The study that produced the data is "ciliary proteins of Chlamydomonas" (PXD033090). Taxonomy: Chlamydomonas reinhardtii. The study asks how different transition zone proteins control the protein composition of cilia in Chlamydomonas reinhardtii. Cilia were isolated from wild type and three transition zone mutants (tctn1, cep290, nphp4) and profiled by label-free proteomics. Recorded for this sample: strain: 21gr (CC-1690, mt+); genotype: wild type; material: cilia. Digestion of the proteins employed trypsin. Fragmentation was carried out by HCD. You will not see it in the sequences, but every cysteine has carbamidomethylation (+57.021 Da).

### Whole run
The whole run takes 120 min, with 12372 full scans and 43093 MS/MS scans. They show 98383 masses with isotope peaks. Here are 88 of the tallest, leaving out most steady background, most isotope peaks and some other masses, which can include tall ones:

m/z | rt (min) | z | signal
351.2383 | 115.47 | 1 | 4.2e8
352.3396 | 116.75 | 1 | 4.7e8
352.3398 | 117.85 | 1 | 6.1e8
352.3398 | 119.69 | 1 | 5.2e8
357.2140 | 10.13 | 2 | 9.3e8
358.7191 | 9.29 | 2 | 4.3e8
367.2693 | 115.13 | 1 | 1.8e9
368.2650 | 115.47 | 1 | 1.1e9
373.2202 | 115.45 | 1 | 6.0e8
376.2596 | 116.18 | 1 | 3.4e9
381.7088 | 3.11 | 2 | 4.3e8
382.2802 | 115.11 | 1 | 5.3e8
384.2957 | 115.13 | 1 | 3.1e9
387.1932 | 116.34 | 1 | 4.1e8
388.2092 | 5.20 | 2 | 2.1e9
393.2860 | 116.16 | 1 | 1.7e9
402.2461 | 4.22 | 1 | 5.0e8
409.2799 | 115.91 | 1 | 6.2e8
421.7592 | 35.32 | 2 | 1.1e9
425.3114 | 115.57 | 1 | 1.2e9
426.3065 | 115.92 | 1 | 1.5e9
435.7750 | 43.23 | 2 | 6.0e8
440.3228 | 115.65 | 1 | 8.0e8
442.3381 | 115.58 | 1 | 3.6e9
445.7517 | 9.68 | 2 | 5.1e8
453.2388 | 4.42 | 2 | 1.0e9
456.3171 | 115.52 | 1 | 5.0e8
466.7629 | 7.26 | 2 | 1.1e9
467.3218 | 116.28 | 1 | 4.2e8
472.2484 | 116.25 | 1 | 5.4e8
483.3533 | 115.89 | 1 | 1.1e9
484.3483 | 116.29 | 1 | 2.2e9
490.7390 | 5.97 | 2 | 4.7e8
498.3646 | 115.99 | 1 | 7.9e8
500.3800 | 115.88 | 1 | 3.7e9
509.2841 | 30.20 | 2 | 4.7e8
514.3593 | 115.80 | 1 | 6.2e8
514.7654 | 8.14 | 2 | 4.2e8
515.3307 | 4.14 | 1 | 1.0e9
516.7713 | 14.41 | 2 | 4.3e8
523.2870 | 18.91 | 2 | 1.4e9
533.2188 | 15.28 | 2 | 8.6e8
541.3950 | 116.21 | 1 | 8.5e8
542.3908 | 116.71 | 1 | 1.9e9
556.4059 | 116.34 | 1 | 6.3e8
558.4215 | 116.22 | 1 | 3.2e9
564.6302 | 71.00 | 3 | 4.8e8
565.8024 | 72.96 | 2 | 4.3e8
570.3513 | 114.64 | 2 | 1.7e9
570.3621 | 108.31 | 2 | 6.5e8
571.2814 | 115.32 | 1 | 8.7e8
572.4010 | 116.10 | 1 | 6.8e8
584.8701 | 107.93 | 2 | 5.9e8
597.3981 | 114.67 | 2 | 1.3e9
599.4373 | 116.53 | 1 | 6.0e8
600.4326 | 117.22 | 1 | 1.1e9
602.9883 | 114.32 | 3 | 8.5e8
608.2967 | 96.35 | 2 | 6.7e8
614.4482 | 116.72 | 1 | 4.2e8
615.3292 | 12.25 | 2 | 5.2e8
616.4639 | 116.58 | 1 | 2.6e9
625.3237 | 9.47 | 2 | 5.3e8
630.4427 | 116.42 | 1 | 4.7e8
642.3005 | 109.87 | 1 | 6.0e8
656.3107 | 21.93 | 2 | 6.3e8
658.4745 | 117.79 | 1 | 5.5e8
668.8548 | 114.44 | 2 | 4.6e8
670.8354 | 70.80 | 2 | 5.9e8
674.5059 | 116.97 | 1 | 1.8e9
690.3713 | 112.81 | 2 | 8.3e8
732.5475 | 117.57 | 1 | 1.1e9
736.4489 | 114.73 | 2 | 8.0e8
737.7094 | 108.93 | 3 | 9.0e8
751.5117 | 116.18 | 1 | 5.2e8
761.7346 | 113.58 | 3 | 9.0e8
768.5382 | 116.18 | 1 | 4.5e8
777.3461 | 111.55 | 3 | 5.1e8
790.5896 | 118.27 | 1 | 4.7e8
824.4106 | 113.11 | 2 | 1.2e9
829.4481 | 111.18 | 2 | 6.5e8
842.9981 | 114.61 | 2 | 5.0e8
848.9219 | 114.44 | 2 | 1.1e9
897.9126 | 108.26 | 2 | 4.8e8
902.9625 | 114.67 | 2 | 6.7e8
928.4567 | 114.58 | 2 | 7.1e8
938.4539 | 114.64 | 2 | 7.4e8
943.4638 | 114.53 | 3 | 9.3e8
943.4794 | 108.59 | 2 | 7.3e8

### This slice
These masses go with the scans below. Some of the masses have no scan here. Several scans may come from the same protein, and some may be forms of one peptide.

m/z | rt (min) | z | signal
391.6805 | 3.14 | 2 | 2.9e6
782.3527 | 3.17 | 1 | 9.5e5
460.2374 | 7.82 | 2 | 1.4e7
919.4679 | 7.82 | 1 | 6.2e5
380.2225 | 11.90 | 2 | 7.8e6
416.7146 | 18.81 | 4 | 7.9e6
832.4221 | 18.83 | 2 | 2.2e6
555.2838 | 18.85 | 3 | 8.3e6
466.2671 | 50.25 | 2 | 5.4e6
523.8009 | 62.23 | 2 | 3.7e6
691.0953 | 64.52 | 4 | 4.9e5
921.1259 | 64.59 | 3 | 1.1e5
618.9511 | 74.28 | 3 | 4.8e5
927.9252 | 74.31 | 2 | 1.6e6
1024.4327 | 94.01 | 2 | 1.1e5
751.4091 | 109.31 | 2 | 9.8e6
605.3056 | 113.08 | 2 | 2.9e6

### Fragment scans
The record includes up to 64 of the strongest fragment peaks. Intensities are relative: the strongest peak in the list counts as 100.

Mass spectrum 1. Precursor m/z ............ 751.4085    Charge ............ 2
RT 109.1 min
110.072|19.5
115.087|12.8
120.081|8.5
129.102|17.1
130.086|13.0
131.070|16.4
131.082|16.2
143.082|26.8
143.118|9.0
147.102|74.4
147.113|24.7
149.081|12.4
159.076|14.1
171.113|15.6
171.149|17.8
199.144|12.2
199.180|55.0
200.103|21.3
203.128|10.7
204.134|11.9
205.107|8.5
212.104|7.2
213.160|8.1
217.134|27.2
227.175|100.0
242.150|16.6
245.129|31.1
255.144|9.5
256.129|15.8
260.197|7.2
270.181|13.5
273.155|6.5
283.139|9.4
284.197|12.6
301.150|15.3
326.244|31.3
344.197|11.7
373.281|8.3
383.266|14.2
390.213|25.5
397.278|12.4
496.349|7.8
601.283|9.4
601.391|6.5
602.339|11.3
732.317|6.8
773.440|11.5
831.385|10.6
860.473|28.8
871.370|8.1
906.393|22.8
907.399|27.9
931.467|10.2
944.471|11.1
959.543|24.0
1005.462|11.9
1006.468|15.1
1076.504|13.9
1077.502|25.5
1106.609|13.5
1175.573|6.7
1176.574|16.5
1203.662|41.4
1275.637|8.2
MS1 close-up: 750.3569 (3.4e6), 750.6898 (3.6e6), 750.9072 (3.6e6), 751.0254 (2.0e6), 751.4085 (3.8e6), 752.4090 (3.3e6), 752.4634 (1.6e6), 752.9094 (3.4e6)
Fragment matches:
y_1-H2O 129.102
y_1-NH3 130.086
y_1 147.113
a_2 199.180
y_2 204.134
b_2 227.175
int. VVA 270.181
b_3 326.244
int. LVVA 383.266
y_3 390.213
b_5 496.349
y_8 906.393
y_8+i 907.399
y_9 1005.462
y_9+i 1006.468
y_10 1076.504
y_10+i 1077.502
y_11 1175.573
y_11+i 1176.574
Ranked matches:
* LLVVAVGENSEWGK via the M+1 peak: 0.99

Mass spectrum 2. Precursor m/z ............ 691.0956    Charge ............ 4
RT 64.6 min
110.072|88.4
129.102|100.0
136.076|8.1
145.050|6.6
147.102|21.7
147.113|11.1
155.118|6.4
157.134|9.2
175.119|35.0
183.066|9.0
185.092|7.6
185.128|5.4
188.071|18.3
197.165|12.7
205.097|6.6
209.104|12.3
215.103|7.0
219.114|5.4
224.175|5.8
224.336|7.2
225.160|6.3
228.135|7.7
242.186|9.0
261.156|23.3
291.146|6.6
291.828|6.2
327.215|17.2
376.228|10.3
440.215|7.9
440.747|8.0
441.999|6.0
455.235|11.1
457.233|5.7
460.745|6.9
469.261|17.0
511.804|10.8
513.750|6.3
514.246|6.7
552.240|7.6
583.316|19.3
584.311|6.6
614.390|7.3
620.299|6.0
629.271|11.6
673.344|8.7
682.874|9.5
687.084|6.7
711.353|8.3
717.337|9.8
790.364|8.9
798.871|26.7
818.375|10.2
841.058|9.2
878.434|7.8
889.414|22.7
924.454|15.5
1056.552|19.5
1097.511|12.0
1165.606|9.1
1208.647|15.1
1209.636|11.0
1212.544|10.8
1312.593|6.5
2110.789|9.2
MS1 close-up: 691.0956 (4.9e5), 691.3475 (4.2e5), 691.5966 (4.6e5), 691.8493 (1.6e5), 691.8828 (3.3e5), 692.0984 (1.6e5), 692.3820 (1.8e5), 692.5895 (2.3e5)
Fragment matches:
H immonium 110.072
y_1-H2O 129.102
Y immonium 136.076
y_1 147.113
int. LA-CO 157.134
int. PS 185.092
int. LA 185.128
int. AH 209.104
int. VD 215.103
b_2-H2O 224.175
b_2-NH3 225.160
b_2 242.186
y_2 261.156
b_7^2 376.228
b_8^2 440.747
y_4 455.235
b_9-NH3^2 460.745
b_9^2 469.261
y_9^2 513.750
b_11^2 583.316
b_6 614.390
y_15-NH3^2 790.364
y_15^2 798.871
y_7 818.375
y_25^3 878.434
y_8 889.414
y_10 1097.511
b_11 1165.606
y_11 1212.544
Ranked matches:
* KLATSLHEGLDPSTVDAHAEAYGHNK: 0.99

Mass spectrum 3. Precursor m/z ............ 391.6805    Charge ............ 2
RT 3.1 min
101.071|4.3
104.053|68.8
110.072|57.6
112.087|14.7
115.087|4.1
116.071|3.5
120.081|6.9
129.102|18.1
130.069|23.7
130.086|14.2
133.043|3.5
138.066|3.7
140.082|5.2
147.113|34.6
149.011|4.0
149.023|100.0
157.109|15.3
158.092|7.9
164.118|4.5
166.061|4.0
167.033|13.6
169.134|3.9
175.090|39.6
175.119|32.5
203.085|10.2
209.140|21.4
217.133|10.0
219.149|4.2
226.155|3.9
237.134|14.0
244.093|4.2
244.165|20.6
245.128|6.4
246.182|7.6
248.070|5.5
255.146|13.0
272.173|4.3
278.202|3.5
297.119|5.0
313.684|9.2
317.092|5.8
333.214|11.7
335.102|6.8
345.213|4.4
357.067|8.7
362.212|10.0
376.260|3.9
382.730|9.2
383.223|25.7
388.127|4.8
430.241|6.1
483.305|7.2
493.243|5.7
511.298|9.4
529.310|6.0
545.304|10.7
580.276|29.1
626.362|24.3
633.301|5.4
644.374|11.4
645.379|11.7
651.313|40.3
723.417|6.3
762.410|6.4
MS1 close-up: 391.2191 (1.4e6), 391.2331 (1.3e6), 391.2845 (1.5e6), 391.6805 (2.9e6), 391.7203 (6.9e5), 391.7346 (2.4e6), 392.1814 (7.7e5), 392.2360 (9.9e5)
Fragment matches:
M immonium 104.053
y_1-H2O 129.102
y_1-NH3 130.086
C(cam) immonium 133.043
y_1 147.113
a_2 175.090
b_2 203.085
y_2 246.182
int. SCS-H2O 317.092
y_3 333.214
int. SCS 335.102
y_4 493.243
y_5 580.276
y_6-H2O 633.301
y_6 651.313
Ranked matches:
* MASCSVK: 0.99
Likely interfering peptide: RPVSAPR, 2+, precursor 391.73. Ions: y_1 175.119, y_2 272.173, y_4 430.241, b_5 511.298, y_5 529.310, y_6 626.362

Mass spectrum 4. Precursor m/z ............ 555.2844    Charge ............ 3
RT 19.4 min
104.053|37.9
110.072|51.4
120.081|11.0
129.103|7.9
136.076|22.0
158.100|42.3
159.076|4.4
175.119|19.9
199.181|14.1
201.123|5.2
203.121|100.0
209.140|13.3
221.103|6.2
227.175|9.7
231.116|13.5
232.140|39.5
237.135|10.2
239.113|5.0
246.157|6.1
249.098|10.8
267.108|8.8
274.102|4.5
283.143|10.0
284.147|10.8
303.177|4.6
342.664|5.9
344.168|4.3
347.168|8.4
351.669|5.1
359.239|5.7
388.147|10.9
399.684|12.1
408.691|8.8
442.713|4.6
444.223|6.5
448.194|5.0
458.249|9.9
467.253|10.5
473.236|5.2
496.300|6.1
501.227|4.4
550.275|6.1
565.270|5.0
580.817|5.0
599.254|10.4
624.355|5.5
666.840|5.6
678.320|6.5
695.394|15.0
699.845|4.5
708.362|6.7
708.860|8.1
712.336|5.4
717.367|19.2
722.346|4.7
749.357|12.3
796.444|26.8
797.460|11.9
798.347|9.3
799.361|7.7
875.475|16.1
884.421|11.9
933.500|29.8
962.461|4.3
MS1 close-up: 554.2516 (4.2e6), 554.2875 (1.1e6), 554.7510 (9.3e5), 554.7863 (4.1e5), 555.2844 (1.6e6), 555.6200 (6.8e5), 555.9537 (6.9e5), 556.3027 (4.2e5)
Fragment matches:
M immonium 104.053
H immonium 110.072
int. TG 159.076
y_1 175.119
int. VT 201.123
a_2 203.121
int. HT-H2O 221.103
b_2 231.116
int. HT 239.113
y_2 246.157
int. TGD 274.102
y_3 359.239
int. TGDN 388.147
y_8-H2O^2 458.249
y_8^2 467.253
y_4 496.300
y_10^2 580.817
y_5 624.355
y_12^2 666.840
y_6 695.394
y_13-H2O^2 708.362
y_13-NH3^2 708.860
y_13^2 717.367
y_7 796.444
y_8 933.500
Ranked matches:
* MVTGDNIHTAQHIAR: 0.99

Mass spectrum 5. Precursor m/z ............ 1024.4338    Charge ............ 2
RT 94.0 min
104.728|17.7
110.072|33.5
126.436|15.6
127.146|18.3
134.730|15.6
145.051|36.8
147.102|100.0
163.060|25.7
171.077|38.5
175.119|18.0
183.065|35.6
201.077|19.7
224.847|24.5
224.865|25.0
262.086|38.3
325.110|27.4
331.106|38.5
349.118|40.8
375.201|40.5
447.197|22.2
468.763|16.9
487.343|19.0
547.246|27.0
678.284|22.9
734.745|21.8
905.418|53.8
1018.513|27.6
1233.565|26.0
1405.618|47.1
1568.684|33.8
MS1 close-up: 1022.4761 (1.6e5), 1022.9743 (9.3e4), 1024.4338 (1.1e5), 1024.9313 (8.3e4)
Fragment matches:
y_1 175.119
b_2 262.086
b_3-H2O 331.106
b_3 349.118
y_3 375.201
y_5 547.246
y_6 678.284
y_8 905.418
y_9 1018.513
y_11 1233.565
y_13 1405.618
y_14 1568.684
Ranked matches:
* CTSMYN(deam)GSQIVQMGDAER: 0.80
* CTSMYNGSQ(deam)IVQMGDAER: 0.05

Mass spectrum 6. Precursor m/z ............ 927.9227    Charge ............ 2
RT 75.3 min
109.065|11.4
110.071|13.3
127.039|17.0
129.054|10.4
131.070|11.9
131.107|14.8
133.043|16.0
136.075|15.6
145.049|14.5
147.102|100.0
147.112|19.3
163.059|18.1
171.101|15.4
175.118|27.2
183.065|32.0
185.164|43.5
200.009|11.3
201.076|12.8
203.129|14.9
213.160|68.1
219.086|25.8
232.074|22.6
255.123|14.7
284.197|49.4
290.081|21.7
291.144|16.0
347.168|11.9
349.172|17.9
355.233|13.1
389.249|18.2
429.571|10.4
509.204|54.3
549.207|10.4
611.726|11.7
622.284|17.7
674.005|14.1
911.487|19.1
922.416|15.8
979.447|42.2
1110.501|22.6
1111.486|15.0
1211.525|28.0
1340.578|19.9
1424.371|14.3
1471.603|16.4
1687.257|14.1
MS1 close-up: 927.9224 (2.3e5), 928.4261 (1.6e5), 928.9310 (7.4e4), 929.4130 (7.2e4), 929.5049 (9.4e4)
Fragment matches:
C(cam) immonium 133.043
y_1 147.112
a_2 185.164
b_2 213.160
int. AC 232.074
b_3 284.197
int. CE 290.081
y_3 349.172
b_4 355.233
y_4 509.204
y_5 622.284
y_9 922.416
y_10 979.447
y_11 1110.501
y_12 1211.525
y_13 1340.578
Ranked matches:
* VLAACETMGGATAICSDK: 0.99

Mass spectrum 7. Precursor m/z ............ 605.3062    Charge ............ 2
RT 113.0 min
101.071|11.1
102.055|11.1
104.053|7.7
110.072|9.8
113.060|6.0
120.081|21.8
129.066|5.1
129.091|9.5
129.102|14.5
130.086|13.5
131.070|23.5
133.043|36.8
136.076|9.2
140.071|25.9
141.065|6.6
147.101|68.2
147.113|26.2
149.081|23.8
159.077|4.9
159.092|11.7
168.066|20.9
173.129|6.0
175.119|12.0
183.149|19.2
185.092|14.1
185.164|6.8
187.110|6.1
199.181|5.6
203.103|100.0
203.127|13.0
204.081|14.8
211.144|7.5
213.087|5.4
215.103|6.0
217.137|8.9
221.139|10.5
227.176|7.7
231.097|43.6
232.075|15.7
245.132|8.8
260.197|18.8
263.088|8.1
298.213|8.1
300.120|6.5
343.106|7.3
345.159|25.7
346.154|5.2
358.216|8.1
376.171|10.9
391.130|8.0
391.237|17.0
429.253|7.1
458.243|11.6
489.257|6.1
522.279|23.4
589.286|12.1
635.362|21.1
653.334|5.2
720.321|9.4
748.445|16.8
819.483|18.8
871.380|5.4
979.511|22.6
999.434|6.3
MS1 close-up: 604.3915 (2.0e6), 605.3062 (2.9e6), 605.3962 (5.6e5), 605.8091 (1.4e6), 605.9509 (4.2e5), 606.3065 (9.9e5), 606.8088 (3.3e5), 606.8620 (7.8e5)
Fragment matches:
E immonium 102.055
M immonium 104.053
y_1-H2O 129.102
y_1-NH3 130.086
C(cam) immonium 133.043
y_1 147.113
a_2 203.103
b_2-H2O 213.087
b_2 231.097
y_2 260.197
int. ALL 298.213
int. CAL 345.159
int. LLM 358.216
int. LMM 376.171
b_3 391.130
y_3 391.237
int. ALLM 429.253
int. CALL 458.243
int. LLMM 489.257
y_4 522.279
y_5 635.362
y_6 748.445
y_7 819.483
y_8 979.511
Ranked matches:
* TECALLMMIK: 0.99

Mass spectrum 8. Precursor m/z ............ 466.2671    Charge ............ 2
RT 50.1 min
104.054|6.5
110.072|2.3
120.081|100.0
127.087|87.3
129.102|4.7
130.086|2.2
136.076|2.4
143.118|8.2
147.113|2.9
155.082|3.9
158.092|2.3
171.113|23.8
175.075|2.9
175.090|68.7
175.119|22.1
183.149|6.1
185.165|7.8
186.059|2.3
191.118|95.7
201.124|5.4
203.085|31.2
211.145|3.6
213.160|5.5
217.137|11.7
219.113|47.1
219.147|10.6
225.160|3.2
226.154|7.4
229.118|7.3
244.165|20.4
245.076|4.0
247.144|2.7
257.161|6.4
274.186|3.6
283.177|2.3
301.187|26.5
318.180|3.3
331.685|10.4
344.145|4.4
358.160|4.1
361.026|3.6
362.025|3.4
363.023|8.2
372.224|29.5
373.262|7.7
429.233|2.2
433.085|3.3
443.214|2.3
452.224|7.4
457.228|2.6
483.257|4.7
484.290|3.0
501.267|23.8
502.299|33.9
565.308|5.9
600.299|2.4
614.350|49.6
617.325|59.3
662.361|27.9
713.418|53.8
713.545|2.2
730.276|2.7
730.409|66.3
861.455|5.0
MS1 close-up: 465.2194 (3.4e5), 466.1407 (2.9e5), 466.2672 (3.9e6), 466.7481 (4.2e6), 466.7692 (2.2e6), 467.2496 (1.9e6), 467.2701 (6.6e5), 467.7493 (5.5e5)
Fragment matches:
F immonium 120.081
int. GP-CO 127.087
y_1-H2O 129.102
y_1-NH3 130.086
y_1 147.113
int. GP 155.082
int. VI-CO 185.165
a_2 191.118
int. VI 213.160
b_2 219.113
y_2-H2O 226.154
y_2 244.165
int. FV 247.144
y_3-H2O 283.177
y_3 301.187
b_3 318.180
y_4 372.224
y_5-H2O 483.257
y_5 501.267
y_6 614.350
y_7 713.418
Ranked matches:
* AFVIEAGPK: 0.99
Likely interfering peptide: AMIDEVVR, 2+, precursor 466.75. Ions: y_1 175.119, b_2 203.085, y_2 274.186, y_4 502.299, y_5 617.325, y_6 730.409, y_7 861.455

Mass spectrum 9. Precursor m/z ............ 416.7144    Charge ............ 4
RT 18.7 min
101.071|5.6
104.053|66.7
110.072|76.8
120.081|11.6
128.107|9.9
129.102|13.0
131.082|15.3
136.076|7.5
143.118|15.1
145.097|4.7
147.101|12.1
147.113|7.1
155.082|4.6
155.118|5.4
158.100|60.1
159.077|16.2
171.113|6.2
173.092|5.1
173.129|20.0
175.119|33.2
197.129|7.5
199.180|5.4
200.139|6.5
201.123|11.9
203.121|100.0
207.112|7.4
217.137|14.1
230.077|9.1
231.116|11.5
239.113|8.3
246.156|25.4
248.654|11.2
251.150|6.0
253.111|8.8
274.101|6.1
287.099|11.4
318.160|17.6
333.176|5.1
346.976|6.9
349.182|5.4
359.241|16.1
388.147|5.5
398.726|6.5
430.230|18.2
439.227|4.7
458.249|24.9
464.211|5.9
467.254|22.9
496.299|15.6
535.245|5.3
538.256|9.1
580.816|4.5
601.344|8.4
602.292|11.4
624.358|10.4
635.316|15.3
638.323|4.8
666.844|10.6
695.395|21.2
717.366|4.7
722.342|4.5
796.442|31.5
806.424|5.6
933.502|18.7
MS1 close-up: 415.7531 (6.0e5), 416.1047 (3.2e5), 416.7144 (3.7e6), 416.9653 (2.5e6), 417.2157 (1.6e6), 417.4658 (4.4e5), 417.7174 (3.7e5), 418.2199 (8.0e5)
Same neutral mass as scan 4, at another charge. Recurring here: that scan's y_5, y_6, y_7, y_8, y_8^2, y_10^2, y_12^2 and y_13^2.
Fragment matches:
Q immonium 101.071
M immonium 104.053
H immonium 110.072
int. TG-CO 131.082
int. TA-CO 145.097
int. TA-H2O 155.082
int. TG 159.077
int. TA 173.092
int. VT-CO 173.129
y_1 175.119
int. VT 201.123
a_2 203.121
int. DN 230.077
b_2 231.116
int. HT 239.113
y_2 246.156
y_4^2 248.654
int. IH 251.150
int. TGD 274.101
int. GDN 287.099
y_3 359.241
int. TGDN 388.147
y_7^2 398.726
y_8-H2O^2 458.249
y_8^2 467.254
y_4 496.299
y_10^2 580.816
y_5 624.358
y_12^2 666.844
y_6 695.395
y_13^2 717.366
y_7 796.442
y_8 933.502
Ranked matches:
* MVTGDNIHTAQHIAR: 0.99

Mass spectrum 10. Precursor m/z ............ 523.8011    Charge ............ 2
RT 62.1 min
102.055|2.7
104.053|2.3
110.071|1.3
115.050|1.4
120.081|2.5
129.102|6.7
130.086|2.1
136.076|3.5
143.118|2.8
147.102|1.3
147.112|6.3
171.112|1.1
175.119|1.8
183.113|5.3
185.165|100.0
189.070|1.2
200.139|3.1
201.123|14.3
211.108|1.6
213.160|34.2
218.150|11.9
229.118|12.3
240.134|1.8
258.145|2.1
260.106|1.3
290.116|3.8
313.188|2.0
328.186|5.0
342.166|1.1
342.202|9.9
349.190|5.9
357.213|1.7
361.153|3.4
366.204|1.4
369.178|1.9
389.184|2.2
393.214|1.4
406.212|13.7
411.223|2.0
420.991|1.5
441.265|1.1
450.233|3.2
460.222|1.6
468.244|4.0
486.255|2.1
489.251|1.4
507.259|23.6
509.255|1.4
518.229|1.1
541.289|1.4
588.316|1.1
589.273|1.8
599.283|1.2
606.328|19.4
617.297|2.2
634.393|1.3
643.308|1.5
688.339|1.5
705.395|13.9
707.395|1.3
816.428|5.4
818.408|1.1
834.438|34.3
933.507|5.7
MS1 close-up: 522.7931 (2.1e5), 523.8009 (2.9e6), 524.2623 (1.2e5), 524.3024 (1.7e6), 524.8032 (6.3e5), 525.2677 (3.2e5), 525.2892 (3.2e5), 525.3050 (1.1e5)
Fragment matches:
E immonium 102.055
M immonium 104.053
y_1-H2O 129.102
y_1-NH3 130.086
y_1 147.112
a_2 185.165
int. GM 189.070
y_2-H2O 200.139
y_2-NH3 201.123
int. VE-H2O 211.108
b_2 213.160
y_2 218.150
int. VE 229.118
int. VTG-H2O 240.134
int. VTG 258.145
int. GMA 260.106
int. TGM 290.116
int. VEV 328.186
b_3 342.202
y_3 349.190
int. VVTG 357.213
int. TGMA 361.153
y_4-NH3 389.184
y_4 406.212
b_4 441.265
y_5-H2O 489.251
y_5 507.259
y_6-H2O 588.316
y_6 606.328
y_7 705.395
y_8-H2O 816.428
y_8 834.438
y_9 933.507
Ranked matches:
* LVEVVTGMAK: 0.99

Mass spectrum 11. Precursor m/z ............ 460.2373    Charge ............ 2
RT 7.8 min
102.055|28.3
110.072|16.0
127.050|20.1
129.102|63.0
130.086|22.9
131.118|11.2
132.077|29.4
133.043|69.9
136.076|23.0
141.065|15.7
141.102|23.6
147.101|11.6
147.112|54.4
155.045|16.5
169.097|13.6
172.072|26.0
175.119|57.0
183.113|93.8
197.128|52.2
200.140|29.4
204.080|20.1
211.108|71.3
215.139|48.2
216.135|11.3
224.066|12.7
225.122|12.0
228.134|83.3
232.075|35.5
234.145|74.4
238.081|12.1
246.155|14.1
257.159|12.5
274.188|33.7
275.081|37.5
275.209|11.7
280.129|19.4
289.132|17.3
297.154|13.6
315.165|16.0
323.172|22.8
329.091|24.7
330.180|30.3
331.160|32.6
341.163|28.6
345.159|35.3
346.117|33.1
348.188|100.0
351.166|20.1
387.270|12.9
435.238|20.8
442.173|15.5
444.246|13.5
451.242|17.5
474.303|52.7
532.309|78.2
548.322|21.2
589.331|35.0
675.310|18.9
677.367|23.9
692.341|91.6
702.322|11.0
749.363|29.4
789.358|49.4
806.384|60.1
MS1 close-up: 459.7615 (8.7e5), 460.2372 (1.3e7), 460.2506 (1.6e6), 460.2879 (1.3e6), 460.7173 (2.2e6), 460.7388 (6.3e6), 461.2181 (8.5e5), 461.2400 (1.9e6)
Fragment matches:
y_1-H2O 129.102
y_1-NH3 130.086
C(cam) immonium 133.043
y_1 147.112
a_2 200.140
b_2-NH3 211.108
y_2-H2O 216.135
b_2 228.134
y_2 234.145
int. LNS-H2O 297.154
int. LNS 315.165
y_3-H2O 330.180
y_3-NH3 331.160
int. CAL 345.159
int. NCA 346.117
y_3 348.188
b_4-NH3 442.173
y_4-NH3 444.246
y_5 532.309
y_6-NH3 675.310
y_6 692.341
y_7-NH3 789.358
y_7 806.384
Ranked matches:
* LNCALNSK: 0.99

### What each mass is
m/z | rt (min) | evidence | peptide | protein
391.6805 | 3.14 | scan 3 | MASCSVK | Calcium-transporting ATPase (A0A2K3D2Z5)
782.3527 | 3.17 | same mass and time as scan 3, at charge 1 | MASCSVK | Calcium-transporting ATPase (A0A2K3D2Z5)
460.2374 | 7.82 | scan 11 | LNCALNSK | Calcium-transporting ATPase (A0A2K3D2Z5)
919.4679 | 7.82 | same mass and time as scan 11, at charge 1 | LNCALNSK | Calcium-transporting ATPase (A0A2K3D2Z5)
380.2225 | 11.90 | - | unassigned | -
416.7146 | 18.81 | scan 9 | MVTGDNIHTAQHIAR | Calcium-transporting ATPase (A0A2K3D2Z5)
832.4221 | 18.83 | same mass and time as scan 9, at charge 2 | MVTGDNIHTAQHIAR | Calcium-transporting ATPase (A0A2K3D2Z5)
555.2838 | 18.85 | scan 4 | MVTGDNIHTAQHIAR | Calcium-transporting ATPase (A0A2K3D2Z5)
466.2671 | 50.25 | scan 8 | AFVIEAGPK | Calcium-transporting ATPase (A0A2K3D2Z5)
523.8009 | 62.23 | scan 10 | LVEVVTGMAK | Calcium-transporting ATPase (A0A2K3D2Z5)
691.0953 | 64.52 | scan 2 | KLATSLHEGLDPSTVDAHAEAYGHNK | Calcium-transporting ATPase (A0A2K3D2Z5)
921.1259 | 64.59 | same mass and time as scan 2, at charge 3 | KLATSLHEGLDPSTVDAHAEAYGHNK | Calcium-transporting ATPase (A0A2K3D2Z5)
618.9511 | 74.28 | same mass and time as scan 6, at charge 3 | VLAACETMGGATAICSDK | Calcium-transporting ATPase (A0A2K3D2Z5)
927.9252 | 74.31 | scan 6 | VLAACETMGGATAICSDK | Calcium-transporting ATPase (A0A2K3D2Z5)
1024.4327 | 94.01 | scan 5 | CTSMYN(deam)GSQIVQMGDAER (uncertain) | Calcium-transporting ATPase (A0A2K3D2Z5)
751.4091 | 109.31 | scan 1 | LLVVAVGENSEWGK via the M+1 peak | Calcium-transporting ATPase (A0A2K3D2Z5)
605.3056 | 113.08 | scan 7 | TECALLMMIK | Calcium-transporting ATPase (A0A2K3D2Z5)

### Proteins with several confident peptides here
- Scans 1, 2, 3, 4, 5, 6, 7, 8, 9, 10 and 11: 10 peptides of Calcium-transporting ATPase (CHLRE_12g505350v5, A0A2K3D2Z5). These scans cover residues 53-78, 245-258, 363-380, 420-436, 444-453, 482-488, 508-525, 528-537 and 604-618 of its 1127 residues.